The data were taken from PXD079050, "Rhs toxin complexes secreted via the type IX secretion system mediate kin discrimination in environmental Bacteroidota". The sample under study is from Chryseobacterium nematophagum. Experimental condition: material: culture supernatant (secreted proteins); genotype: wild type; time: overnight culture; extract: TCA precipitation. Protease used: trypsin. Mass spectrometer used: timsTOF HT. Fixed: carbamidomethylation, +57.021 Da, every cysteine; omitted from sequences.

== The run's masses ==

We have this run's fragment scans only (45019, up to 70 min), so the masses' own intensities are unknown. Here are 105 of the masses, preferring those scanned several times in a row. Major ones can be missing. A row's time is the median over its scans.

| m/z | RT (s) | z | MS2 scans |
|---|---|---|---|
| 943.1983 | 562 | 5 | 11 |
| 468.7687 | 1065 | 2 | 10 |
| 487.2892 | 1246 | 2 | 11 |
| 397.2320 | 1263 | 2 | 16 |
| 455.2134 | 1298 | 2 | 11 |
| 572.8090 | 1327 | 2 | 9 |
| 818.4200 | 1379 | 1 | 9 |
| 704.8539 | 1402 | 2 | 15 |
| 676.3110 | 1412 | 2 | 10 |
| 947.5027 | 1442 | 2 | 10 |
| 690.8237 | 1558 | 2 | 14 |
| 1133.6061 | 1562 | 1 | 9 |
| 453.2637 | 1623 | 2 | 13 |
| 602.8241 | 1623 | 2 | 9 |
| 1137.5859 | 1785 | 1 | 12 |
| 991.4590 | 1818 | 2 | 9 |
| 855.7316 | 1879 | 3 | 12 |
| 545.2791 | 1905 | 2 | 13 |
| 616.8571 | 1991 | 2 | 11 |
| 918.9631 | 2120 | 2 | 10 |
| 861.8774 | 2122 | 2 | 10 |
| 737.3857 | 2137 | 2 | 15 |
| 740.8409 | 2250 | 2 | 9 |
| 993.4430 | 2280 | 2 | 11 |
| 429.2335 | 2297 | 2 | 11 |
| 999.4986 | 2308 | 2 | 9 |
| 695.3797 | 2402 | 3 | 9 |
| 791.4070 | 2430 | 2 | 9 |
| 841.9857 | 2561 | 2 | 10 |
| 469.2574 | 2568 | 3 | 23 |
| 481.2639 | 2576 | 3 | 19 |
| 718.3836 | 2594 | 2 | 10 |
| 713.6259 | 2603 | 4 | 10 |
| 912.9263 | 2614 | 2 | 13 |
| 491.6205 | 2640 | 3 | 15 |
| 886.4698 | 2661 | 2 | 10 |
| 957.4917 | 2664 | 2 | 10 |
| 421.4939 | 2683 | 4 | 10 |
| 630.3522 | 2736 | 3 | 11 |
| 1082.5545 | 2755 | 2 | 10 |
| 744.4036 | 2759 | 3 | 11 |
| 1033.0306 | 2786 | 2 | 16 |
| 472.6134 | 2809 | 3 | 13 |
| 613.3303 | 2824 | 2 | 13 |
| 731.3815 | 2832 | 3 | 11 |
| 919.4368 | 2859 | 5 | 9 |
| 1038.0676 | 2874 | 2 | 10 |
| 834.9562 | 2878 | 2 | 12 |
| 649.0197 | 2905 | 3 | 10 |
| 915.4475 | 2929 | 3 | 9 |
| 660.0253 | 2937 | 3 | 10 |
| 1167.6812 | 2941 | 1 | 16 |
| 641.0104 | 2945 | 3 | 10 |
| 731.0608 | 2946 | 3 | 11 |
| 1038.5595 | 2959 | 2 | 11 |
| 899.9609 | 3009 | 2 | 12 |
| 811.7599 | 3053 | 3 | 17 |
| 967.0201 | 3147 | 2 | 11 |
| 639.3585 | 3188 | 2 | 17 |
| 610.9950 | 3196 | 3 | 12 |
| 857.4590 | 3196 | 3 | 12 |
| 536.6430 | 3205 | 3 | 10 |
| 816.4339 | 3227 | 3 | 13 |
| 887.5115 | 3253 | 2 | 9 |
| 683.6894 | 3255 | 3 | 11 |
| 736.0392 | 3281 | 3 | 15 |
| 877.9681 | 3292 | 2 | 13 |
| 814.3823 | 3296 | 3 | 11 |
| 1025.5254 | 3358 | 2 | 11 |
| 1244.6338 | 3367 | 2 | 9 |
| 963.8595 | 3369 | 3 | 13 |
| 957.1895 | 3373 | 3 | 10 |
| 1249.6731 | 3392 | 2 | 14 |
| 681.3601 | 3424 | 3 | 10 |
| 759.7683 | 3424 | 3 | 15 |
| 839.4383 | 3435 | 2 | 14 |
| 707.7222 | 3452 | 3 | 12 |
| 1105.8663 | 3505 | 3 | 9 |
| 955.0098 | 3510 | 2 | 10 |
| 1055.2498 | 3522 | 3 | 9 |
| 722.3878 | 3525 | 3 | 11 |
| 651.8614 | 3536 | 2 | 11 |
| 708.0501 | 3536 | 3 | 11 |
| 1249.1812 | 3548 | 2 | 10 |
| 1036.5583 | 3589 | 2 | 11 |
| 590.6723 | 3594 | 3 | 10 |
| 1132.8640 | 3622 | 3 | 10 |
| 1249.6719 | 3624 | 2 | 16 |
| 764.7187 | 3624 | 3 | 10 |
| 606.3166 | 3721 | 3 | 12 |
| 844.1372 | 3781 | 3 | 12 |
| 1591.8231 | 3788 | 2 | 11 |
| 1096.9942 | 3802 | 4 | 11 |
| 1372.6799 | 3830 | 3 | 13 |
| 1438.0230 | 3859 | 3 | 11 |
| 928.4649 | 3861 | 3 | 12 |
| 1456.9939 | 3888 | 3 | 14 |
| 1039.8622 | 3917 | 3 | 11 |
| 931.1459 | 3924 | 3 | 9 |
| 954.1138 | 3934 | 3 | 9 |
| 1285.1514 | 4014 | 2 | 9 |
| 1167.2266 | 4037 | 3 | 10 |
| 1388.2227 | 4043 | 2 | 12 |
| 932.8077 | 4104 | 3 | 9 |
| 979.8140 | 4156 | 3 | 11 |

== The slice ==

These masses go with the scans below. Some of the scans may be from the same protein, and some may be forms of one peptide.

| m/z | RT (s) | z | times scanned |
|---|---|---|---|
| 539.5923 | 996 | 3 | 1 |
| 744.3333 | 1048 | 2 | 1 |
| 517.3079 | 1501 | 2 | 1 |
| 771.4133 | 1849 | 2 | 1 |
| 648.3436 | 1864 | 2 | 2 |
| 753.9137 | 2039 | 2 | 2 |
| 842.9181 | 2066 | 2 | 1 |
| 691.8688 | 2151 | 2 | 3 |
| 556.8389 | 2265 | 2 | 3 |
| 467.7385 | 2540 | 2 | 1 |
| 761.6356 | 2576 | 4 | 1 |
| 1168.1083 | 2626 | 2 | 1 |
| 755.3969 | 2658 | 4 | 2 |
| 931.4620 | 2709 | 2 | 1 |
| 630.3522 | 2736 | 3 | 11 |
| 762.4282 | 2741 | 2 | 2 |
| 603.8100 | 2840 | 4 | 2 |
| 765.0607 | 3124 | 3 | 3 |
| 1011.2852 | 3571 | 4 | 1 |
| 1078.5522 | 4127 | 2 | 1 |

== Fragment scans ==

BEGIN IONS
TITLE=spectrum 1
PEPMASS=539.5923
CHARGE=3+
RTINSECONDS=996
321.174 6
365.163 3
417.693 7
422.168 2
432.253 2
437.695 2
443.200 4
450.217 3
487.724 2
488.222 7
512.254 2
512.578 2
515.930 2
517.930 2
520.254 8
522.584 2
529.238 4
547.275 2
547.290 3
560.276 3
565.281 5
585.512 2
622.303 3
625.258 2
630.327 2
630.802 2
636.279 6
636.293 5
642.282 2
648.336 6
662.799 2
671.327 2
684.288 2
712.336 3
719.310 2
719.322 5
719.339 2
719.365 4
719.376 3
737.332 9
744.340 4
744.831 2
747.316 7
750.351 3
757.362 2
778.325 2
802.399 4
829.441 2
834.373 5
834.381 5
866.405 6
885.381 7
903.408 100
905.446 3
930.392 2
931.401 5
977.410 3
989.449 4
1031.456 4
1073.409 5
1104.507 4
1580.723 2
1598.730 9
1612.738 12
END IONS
Matches:
1) KYMAQQM[+15.9949]ATDKER with an M+1 precursor (prob. 90%)
Protein: Dipeptidyl-peptidase (D1632_14850, A0A3M7L9F0)
Fragment assignments:
y3	432.253
y4	547.290
b5	622.303
y5-18	630.327
y11-64(2+)	630.802
y5	648.336
y11(2+)	662.799
y12-64(2+)	712.336
y6	719.365
y12(2+)	744.340
b6	750.351
y7	866.405
y9-18	1104.507

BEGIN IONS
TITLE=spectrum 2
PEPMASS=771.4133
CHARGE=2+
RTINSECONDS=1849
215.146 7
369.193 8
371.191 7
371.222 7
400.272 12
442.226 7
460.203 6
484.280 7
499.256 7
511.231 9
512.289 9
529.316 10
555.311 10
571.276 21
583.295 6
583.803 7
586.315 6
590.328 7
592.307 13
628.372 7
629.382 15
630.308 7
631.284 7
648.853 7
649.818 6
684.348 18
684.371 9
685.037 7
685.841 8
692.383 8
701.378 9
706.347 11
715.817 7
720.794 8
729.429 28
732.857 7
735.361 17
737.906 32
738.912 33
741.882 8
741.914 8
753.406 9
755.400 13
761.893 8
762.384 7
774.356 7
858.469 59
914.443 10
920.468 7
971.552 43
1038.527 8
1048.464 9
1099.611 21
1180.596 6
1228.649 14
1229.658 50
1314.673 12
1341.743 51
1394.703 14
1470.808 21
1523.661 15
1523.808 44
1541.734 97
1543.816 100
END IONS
Matches:
1) AELEQLETVERPK (prob. 99%)
Protein: Transcription elongation factor GreA (greA, A0A3M7LEQ0)
Fragment assignments:
int(LEQ)	371.191
y3	400.272
int(LEQL)	484.280
y4-17	512.289
y4	529.316
b5	571.276
y5	628.372
b6	684.348
y6	729.429
y7	858.469
b8	914.443
y8	971.552
y9	1099.611
y10	1228.649
y11	1341.743
y12	1470.808

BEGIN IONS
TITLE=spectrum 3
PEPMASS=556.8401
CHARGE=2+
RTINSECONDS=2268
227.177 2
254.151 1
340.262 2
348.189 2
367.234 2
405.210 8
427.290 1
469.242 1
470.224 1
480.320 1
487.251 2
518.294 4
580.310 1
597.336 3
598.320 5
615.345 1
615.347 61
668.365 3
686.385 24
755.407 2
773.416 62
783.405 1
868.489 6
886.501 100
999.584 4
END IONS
Matches:
1) LILSAPLGSNK (prob. 99%)
Protein: T9SS C-terminal target domain-containing protein (D1632_17685, A0A3M7L5X6)
Fragment assignments:
b2	227.177
b3	340.262
y3	348.189
y4	405.210
b4	427.290
int(PLGSN)	469.242
b5-18	480.320
y5	518.294
y6-18	597.336
y6-17	598.320
y6	615.347
y7	686.385
y8-18	755.407
y8	773.416
y9-18	868.489
y9	886.501
y10	999.584

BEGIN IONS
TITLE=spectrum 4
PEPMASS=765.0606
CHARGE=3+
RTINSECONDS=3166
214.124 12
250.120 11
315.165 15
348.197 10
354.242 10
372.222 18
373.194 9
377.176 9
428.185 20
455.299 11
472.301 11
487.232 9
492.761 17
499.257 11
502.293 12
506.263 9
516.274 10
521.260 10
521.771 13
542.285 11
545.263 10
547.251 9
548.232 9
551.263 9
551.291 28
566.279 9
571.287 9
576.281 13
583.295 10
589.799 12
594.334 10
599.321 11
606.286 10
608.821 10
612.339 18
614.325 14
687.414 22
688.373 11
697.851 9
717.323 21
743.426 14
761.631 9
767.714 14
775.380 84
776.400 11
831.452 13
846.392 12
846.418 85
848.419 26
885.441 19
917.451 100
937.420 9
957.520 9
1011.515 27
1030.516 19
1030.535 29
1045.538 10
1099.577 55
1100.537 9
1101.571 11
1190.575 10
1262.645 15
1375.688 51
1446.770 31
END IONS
Matches: unknown
Some peaks fit a peptide that may have been co-isolated: ITSQVTLNGNAYIAASGCVPQK [z=3] - y3 372.222, b7 743.426, y7 775.380, y8 846.418, y9 917.451, y10 1030.535, b11 1099.577, b12 1262.645

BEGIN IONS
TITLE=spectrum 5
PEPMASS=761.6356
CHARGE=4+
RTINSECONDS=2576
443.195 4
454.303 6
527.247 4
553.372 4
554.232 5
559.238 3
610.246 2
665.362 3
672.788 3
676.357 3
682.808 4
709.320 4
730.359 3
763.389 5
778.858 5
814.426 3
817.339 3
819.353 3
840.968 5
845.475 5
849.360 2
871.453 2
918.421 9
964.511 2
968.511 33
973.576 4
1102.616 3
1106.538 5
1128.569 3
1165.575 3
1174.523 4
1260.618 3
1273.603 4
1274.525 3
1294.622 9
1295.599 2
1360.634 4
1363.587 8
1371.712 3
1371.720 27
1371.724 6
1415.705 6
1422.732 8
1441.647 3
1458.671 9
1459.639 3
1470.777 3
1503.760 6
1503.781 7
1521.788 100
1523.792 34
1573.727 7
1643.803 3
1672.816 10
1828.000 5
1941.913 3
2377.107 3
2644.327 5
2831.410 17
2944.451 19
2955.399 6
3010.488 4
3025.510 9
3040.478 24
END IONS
Matches:
1) VNWNDQNHHAFPLVPGDEKEYVPLPK (prob. 90%)
Protein: Pirin family protein (D1632_15305, A0A3M7L856)
Fragment assignments:
y4	454.303
int(PGDEK)	527.247
y5	553.372
b13-17(2+)	778.858
y15(2+)	840.968
y7	845.475
y8	973.576
y9	1102.616
b22(2+)	1295.599
b11	1363.587
y12	1371.712
y24(2+)	1415.705
y13	1470.777
b13	1573.727
b14	1672.816
y16	1828.000
b17	1941.913
y23	2644.327
y25	2944.451

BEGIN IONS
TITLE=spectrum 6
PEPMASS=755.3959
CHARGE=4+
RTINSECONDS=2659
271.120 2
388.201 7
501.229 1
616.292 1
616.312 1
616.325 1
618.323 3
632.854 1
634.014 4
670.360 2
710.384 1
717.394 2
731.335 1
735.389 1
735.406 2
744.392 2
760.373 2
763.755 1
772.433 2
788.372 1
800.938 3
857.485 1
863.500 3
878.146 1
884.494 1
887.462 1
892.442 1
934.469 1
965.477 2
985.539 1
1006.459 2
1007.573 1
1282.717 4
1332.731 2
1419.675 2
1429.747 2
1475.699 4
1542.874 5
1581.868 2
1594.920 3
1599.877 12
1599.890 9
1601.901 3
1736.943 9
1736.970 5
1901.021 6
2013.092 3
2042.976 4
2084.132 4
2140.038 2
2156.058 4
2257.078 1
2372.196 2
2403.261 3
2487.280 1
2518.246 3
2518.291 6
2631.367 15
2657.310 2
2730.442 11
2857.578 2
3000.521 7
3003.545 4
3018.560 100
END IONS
Matches: unknown

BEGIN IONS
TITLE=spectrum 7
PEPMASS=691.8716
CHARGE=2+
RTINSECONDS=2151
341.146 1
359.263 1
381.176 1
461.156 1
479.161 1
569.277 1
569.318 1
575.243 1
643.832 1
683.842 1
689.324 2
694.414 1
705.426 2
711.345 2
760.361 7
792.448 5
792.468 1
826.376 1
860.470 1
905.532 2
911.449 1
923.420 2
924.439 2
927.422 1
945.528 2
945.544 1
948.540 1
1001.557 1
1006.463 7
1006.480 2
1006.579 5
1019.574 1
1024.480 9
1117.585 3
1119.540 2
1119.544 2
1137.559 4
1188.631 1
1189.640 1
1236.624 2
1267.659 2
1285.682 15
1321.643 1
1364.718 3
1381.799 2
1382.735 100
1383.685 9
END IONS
Matches: unassigned

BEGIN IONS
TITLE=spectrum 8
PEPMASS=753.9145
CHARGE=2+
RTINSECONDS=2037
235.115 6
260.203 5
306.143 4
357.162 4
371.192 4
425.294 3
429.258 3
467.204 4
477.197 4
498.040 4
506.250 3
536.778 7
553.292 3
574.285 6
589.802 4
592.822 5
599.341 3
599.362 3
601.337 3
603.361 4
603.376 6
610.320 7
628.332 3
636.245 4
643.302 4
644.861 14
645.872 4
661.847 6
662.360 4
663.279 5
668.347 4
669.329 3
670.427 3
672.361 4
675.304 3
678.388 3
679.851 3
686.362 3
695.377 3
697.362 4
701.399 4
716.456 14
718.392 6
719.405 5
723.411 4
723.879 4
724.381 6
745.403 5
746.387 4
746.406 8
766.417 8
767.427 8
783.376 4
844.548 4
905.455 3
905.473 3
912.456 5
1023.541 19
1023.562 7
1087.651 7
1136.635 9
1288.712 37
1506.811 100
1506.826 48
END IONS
Matches:
1) AFSNQDKLIETLK (prob. 99%)
Protein: Dipeptidyl-peptidase (D1632_14850, A0A3M7L9F0)
Fragment assignments:
b3	306.143
y10-17(2+)	592.822
y10(2+)	601.337
y5	603.376
y11(2+)	644.861
b6	663.279
y6	716.456
y12(2+)	718.392
prec-17(2+)	745.403
y7	844.548
y9	1087.651
y11	1288.712
prec	1506.811

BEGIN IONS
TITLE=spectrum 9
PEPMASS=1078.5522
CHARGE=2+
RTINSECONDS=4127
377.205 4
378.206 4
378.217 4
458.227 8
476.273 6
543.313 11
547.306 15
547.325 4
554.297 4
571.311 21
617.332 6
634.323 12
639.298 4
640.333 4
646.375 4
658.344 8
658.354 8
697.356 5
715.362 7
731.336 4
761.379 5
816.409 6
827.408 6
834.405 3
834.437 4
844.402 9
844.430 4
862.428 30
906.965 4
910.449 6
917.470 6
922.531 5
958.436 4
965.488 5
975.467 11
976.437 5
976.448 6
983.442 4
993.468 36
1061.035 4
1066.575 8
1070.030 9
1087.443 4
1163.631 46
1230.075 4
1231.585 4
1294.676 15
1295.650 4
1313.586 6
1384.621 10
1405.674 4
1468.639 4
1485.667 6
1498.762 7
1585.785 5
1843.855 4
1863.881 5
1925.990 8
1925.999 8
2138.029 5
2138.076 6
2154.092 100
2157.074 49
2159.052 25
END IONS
Matches:
1) TEINLSGFMPGSYIVAVETK (prob. 99%)
Protein: T9SS C-terminal target domain-containing protein (D1632_17685, A0A3M7L5X6)
Fragment assignments:
y3	377.205
b4	458.227
y4	476.273
a5	543.313
y5	547.306
b5	571.311
int(PGSYIV)	617.332
b6-18	640.333
y6	646.375
b6	658.344
b7-18	697.356
b7	715.362
a8	834.437
b8-18	844.430
b8	862.428
y17(2+)	906.965
y8	922.531
b9-18	975.467
b9-17	976.448
b9	993.468
y10	1066.575
prec-17(2+)	1070.030
y11	1163.631
y12	1294.676
y14	1498.762
y15	1585.785
y18	1925.999
Probably co-isolated: MDFSNASLGYLNATPAVTGPVDLNFTNTNYTIFQGTNNTK [z=4] - b12 1313.586, b13 1384.621, b14 1485.667, y16 1863.881

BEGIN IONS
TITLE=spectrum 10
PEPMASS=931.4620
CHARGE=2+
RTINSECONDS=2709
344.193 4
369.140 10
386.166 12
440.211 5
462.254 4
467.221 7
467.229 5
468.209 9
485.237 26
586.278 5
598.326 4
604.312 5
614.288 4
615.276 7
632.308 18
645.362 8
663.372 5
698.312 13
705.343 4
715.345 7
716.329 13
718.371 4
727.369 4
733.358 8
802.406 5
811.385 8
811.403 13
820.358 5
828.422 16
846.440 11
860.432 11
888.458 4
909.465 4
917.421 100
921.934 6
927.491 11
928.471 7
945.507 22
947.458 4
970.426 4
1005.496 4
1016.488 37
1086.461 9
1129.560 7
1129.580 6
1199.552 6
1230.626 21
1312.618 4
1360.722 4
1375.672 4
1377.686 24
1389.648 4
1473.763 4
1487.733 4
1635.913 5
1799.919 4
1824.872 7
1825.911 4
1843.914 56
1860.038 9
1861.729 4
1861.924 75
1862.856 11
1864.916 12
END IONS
Matches:
1) QEQVFTLVPDNESDLK (prob. 99%)
Protein: Transcription elongation factor GreA (greA, A0A3M7LEQ0)
Fragment assignments:
b3-17	369.140
b3	386.166
y4	462.254
b4-18	467.221
b4-17	468.209
b4	485.237
a5	604.312
b5-18	614.288
b5-17	615.276
b5	632.308
y6	705.343
b6-18	715.345
b6-17	716.329
b6	733.358
y7	820.358
b7-18	828.422
b7	846.440
y8	917.421
b8-18	927.491
b8-17	928.471
b8	945.507
y9	1016.488
y10	1129.580
y11	1230.626
y12	1377.686
prec	1861.924

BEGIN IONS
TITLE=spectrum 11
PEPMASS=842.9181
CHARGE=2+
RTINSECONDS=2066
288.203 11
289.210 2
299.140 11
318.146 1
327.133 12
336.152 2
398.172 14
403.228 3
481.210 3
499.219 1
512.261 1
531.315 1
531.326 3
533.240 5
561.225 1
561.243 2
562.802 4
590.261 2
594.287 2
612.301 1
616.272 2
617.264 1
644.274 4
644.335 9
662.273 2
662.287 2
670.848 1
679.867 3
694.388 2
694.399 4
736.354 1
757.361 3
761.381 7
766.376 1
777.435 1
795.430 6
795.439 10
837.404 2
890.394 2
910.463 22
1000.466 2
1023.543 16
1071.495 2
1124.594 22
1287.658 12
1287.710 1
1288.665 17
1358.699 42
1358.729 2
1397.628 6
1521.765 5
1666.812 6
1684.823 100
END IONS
Matches:
1) YYAYTIDTYKDIR (prob. 99%)
Protein: Dipeptidyl-peptidase (D1632_14850, A0A3M7L9F0)
Fragment assignments:
y2	288.203
a2	299.140
b2	327.133
b3	398.172
y3	403.228
int(YAYT)	499.219
y4	531.326
a4	533.240
b4	561.243
y9(2+)	562.802
b5-18	644.274
y10(2+)	644.335
b5	662.287
y11-18(2+)	670.848
y5	694.388
b6-18	757.361
y12(2+)	761.381
y6-18	777.435
y6	795.439
b7	890.394
y7	910.463
y8	1023.543
y9	1124.594
y10	1287.658
y10 iso1	1288.665
y11	1358.699
b11	1397.628
y12	1521.765
prec	1684.823

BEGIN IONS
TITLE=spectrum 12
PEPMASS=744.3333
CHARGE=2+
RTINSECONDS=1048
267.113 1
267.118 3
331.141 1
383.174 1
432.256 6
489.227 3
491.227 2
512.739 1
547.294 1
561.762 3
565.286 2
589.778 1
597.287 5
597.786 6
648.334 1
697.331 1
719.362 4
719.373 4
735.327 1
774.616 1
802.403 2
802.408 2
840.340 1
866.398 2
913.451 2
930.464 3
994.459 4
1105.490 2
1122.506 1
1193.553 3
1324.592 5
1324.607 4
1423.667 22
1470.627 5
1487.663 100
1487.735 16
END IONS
Matches:
1) YMAQQM[+15.9949]ATDKER (prob. 99%)
Protein: Dipeptidyl-peptidase (D1632_14850, A0A3M7L9F0)
Fragment assignments:
a2	267.118
int(MAQ)	331.141
y3	432.256
y8-17(2+)	489.227
y4	547.294
y9(2+)	561.762
y10-64(2+)	565.286
y10(2+)	597.287
y10(2+) iso1	597.786
y5	648.334
y6	719.373
prec-18(2+)	735.327
y7-64	802.403
b7	840.340
y7	866.398
y8-64	930.464
y8	994.459
y9-17	1105.490
y9	1122.506
y10	1193.553
y11	1324.592
prec	1487.663

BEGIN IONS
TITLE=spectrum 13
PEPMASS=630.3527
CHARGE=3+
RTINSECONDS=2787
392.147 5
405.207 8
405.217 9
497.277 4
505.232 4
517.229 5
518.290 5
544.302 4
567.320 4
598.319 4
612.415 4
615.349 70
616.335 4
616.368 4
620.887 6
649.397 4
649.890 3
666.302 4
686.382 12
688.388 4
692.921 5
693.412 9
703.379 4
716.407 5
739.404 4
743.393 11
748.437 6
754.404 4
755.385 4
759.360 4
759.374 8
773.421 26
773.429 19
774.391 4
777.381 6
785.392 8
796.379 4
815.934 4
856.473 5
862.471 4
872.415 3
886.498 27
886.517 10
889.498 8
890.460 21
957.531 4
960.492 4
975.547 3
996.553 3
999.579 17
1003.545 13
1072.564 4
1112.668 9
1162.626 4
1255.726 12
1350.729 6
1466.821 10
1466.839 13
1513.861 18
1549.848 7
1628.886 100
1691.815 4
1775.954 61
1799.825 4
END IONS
Against scan 3, the neutral mass is about 776.37 Da heavier. Shared peaks include scan 3's y4, y5, y6, y7, y8, y9 and y10. Moved by the same mass: that scan's b2 to 1003.545 (b9 here).
Matches:
1) IFDESGKLILSAPLGSNK (prob. 99%)
Protein: T9SS C-terminal target domain-containing protein (D1632_17685, A0A3M7L5X6)
Fragment assignments:
int(FDE)	392.147
y4	405.207
b4	505.232
y5	518.290
y6-17	598.319
y6	615.349
y12(2+)	620.887
y13(2+)	649.397
y7	686.382
y14(2+)	692.921
y15-18(2+)	748.437
b7-18	759.360
y8	773.421
b7	777.381
a8	862.471
y9	886.498
b8	890.460
a9	975.547
y10	999.579
b9	1003.545
y11	1112.668
b14-18	1466.821
y15	1513.861
b16	1628.886
y17	1775.954

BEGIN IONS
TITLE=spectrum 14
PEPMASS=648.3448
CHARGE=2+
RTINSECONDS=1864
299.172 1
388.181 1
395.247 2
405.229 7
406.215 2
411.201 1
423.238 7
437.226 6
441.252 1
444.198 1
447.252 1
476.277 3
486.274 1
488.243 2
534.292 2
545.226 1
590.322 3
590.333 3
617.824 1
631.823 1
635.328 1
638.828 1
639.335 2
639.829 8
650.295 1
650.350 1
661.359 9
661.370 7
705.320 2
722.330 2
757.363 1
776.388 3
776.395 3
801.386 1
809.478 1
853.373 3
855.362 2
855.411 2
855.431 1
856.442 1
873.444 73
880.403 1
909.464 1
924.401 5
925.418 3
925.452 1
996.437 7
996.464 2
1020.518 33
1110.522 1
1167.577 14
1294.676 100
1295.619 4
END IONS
Matches:
1) KFFPDANSTLR (prob. 99%)
Protein: Dipeptidyl-peptidase (D1632_14850, A0A3M7L9F0)
Fragment assignments:
a3	395.247
b3-18	405.229
b3-17	406.215
b3	423.238
y8(2+)	437.226
y4	476.277
y5	590.322
b5	635.328
prec-18(2+)	639.335
prec-17(2+)	639.829
y6	661.359
y7	776.388
y8-18	855.431
y8	873.444
y9	1020.518
y10	1167.577

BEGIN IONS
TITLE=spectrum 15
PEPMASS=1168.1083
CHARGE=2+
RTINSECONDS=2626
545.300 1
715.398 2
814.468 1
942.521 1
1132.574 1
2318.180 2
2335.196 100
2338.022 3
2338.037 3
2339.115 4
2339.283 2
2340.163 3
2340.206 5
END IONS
Matches:
1) TSIKDAVVQFNGGCTAEIISPK (prob. 60%)
2) none of these (prob. 40%)
Protein: Dipeptidyl-peptidase (D1632_14850, A0A3M7L9F0), if the peptide is right
Fragment assignments:
b5	545.300
b7	715.398
b8	814.468
b9	942.521
y11	1132.574
prec	2335.196

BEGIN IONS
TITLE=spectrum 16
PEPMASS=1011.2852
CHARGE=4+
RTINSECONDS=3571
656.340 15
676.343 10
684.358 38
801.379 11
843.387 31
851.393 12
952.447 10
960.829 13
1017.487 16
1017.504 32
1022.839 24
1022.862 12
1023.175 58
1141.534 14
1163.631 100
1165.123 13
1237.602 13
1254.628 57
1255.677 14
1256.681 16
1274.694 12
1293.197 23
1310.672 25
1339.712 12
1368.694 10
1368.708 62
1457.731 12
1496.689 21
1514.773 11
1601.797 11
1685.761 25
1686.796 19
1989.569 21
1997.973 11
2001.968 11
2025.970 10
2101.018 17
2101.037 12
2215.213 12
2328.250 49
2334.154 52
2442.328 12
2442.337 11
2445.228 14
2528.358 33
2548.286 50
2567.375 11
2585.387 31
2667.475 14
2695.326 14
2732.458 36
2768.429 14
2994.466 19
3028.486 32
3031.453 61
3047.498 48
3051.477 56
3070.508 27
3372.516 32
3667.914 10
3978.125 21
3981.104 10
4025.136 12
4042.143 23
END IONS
Matches:
1) IFDESGKLILSAPLGSNKTEINLSGFM[+15.9949]PGSYIVAVETK (prob. 60%)
2) none of these (prob. 40%)
Protein: T9SS C-terminal target domain-containing protein (D1632_17685, A0A3M7L5X6), if the peptide is right
Fragment assignments:
y11	1163.631
b24-18(2+)	1255.677
b12-18	1256.681
b12	1274.694
b25(2+)	1293.197
y12	1310.672
y13	1457.731
y14	1514.773
y15	1601.797
b22	2328.250
b24	2528.358
b25-18	2567.375
b25	2585.387
b26	2732.458
y26	2768.429

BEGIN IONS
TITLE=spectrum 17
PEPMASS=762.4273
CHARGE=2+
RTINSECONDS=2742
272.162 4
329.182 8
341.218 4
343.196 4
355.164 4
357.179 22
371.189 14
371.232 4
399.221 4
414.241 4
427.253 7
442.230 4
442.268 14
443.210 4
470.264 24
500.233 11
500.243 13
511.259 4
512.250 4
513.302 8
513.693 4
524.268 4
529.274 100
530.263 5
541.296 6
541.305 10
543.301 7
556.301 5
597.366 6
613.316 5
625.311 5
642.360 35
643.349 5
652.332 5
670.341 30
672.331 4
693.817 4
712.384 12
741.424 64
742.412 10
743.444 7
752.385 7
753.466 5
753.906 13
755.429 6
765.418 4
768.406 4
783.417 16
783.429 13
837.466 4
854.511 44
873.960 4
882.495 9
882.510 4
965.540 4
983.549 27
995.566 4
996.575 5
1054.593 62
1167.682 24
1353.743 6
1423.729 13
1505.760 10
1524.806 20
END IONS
Matches:
1) AVGEIAEIVLPNGNK (prob. 99%)
Protein: Transcription elongation factor GreA (greA, A0A3M7LEQ0)
Fragment assignments:
a4	329.182
b4	357.179
int(IAEI)	427.253
a5	442.268
b5	470.264
y5-17	512.250
a6	513.302
y5	529.274
b6	541.296
y6	642.360
b7-18	652.332
b7	670.341
y7	741.424
prec-17(2+)	753.906
a8	755.429
b8-18	765.418
b8	783.429
y8	854.511
b9	882.495
y9-18	965.540
y9	983.549
b10	995.566
b10 iso1	996.575
y10	1054.593
y11	1167.682
y13	1353.743

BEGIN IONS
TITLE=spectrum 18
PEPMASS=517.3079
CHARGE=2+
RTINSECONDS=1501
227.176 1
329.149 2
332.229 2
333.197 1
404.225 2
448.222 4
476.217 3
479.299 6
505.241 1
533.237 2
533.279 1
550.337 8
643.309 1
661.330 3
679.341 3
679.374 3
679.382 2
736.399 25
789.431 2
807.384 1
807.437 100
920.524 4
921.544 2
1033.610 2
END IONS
Matches:
1) LIAGEAFGKK (prob. 99%)
Protein: Pirin family protein (D1632_15305, A0A3M7L856)
Fragment assignments:
b2	227.176
y3	332.229
y8(2+)	404.225
y4	479.299
y5	550.337
y6	679.374
y7	736.399
y8-18	789.431
y8	807.437
y9	920.524
prec	1033.610

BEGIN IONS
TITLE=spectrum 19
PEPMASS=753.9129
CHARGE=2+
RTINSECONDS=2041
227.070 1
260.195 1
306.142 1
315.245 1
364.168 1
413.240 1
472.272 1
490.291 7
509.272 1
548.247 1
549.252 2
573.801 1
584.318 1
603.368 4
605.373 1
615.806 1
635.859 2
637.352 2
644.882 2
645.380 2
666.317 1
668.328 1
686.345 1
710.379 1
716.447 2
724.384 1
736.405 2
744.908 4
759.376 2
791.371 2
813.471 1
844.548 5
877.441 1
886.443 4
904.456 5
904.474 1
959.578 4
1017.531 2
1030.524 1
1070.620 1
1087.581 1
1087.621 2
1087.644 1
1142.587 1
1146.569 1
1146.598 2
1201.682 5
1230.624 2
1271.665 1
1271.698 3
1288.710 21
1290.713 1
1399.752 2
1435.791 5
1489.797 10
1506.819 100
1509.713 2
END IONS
Same precursor as scan 8 and at about the same time. Recurring here: scan 8's b3, y5, y6, y7, y9 and y11.
Matches:
1) AFSNQDKLIETLK (prob. 99%)
Protein: Dipeptidyl-peptidase (D1632_14850, A0A3M7L9F0)
Fragment assignments:
y2	260.195
b3	306.142
y4-18	472.272
y4	490.291
b9(2+)	509.272
b5	548.247
b10(2+)	573.801
y5	603.368
b11-17(2+)	615.806
y11-18(2+)	635.859
y6	716.447
prec-18(2+)	744.908
b7	791.371
y7	844.548
b8-18	886.443
b8	904.456
y8	959.578
b9	1017.531
y9-17	1070.620
y9	1087.644
b10	1146.569
y10	1201.682
b11-17	1230.624
y11-17	1271.698
y11	1288.710
y12	1435.791
prec	1506.819

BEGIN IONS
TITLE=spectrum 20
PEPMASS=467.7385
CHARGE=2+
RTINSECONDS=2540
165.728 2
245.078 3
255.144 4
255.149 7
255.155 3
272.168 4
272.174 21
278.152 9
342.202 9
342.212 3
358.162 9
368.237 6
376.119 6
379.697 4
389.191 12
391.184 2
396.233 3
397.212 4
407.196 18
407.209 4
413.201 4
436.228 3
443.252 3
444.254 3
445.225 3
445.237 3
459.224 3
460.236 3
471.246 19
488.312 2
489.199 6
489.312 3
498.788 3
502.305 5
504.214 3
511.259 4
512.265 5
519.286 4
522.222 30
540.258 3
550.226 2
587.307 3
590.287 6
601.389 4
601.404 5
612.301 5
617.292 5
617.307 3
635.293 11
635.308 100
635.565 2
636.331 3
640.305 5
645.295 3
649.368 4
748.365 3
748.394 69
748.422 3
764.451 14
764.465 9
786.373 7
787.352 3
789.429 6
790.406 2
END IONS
Matches:
1) WLIDEMK (prob. 99%)
Protein: Dipeptidyl-peptidase (D1632_14850, A0A3M7L9F0)
Fragment assignments:
int(DE)	245.078
a2	272.174
y2	278.152
int(LID)	342.202
int(IDE)	358.162
int(DEM)	376.119
y3-18	389.191
y3	407.196
prec-17(2+)	459.224
int(LIDE)	471.246
int(IDEM)	489.199
y4-18	504.214
y4	522.222
y5-18	617.292
y5	635.308
y6	748.394

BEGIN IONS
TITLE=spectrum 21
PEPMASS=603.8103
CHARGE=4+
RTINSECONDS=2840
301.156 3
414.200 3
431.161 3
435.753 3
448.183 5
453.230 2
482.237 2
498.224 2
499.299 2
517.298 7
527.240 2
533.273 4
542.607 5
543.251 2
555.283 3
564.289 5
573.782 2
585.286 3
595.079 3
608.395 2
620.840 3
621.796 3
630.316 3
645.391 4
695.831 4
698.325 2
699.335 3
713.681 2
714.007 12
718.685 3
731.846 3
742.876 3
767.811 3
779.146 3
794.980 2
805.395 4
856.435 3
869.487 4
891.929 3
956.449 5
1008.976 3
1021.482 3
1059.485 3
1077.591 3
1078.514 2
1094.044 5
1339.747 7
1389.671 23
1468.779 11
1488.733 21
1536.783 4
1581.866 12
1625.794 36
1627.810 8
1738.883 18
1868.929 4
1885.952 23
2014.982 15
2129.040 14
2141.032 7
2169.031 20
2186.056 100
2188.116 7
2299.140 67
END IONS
Matches:
1) IIGNEFIHVFDEESHKIEGAK (prob. 99%)
Protein: GMP synthase [glutamine-hydrolyzing] (guaA, A0A3M7LCH9)
Fragment assignments:
int(IGNE)	414.200
int(GNEF)	448.183
int(ESHK)	482.237
y5	517.298
y14(3+)	542.607
y10-18(2+)	555.283
y10(2+)	564.289
y11(2+)	621.796
y6	645.391
b12-17(2+)	699.335
y8	869.487
y12	1389.671
y13	1488.733
y14	1625.794
y15	1738.883
y16-17	1868.929
y16	1885.952
y17	2014.982
y18	2129.040
y19-17	2169.031
y19	2186.056
y20	2299.140

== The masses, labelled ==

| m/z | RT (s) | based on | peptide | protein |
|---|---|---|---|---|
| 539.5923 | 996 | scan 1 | KYMAQQM[+15.9949]ATDKER with an M+1 precursor | Dipeptidyl-peptidase (A0A3M7L9F0) |
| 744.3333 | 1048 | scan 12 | YMAQQM[+15.9949]ATDKER | Dipeptidyl-peptidase (A0A3M7L9F0) |
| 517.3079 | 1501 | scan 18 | LIAGEAFGKK | Pirin family protein (A0A3M7L856) |
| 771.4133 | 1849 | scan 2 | AELEQLETVERPK | greA |
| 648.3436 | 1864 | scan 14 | KFFPDANSTLR | Dipeptidyl-peptidase (A0A3M7L9F0) |
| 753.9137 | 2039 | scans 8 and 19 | AFSNQDKLIETLK | Dipeptidyl-peptidase (A0A3M7L9F0) |
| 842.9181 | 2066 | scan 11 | YYAYTIDTYKDIR | Dipeptidyl-peptidase (A0A3M7L9F0) |
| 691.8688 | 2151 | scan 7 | unknown | - |
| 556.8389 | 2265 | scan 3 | LILSAPLGSNK | T9SS C-terminal target domain-containing protein (A0A3M7L5X6) |
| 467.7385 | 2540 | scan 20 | WLIDEMK | Dipeptidyl-peptidase (A0A3M7L9F0) |
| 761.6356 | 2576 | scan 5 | VNWNDQNHHAFPLVPGDEKEYVPLPK | Pirin family protein (A0A3M7L856) |
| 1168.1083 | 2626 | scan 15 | TSIKDAVVQFNGGCTAEIISPK (uncertain) | Dipeptidyl-peptidase (A0A3M7L9F0), if the peptide is right |
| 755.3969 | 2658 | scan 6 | unknown | - |
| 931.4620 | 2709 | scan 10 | QEQVFTLVPDNESDLK | greA |
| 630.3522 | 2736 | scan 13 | IFDESGKLILSAPLGSNK | T9SS C-terminal target domain-containing protein (A0A3M7L5X6) |
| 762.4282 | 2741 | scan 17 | AVGEIAEIVLPNGNK | greA |
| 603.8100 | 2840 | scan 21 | IIGNEFIHVFDEESHKIEGAK | guaA |
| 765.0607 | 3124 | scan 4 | unknown | - |
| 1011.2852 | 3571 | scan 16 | IFDESGKLILSAPLGSNKTEINLSGFM[+15.9949]PGSYIVAVETK (uncertain) | T9SS C-terminal target domain-containing protein (A0A3M7L5X6), if the peptide is right |
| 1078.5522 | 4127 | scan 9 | TEINLSGFMPGSYIVAVETK | T9SS C-terminal target domain-containing protein (A0A3M7L5X6) |

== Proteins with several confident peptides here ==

- Scans 1, 8, 11, 12, 14, 19 and 20: 6 peptides of Dipeptidyl-peptidase (D1632_14850, A0A3M7L9F0). These scans cover residues 179-191, 499-511, 547-570 and 703-709 of its 712 residues. Scan 15 may belong here too.
- Scans 2, 10 and 17: 3 peptides of Transcription elongation factor GreA (greA, A0A3M7LEQ0). These scans cover residues 15-27, 99-114 and 132-146 of its 156 residues.
- Scans 3, 9 and 13: 3 peptides of T9SS C-terminal target domain-containing protein (D1632_17685, A0A3M7L5X6). These scans cover residues 230-267 of its 278 residues. Scan 16 may belong here too.
- Scans 5 and 18: 2 peptides of Pirin family protein (D1632_15305, A0A3M7L856). These scans cover residues 156-165 and 268-293 of its 300 residues.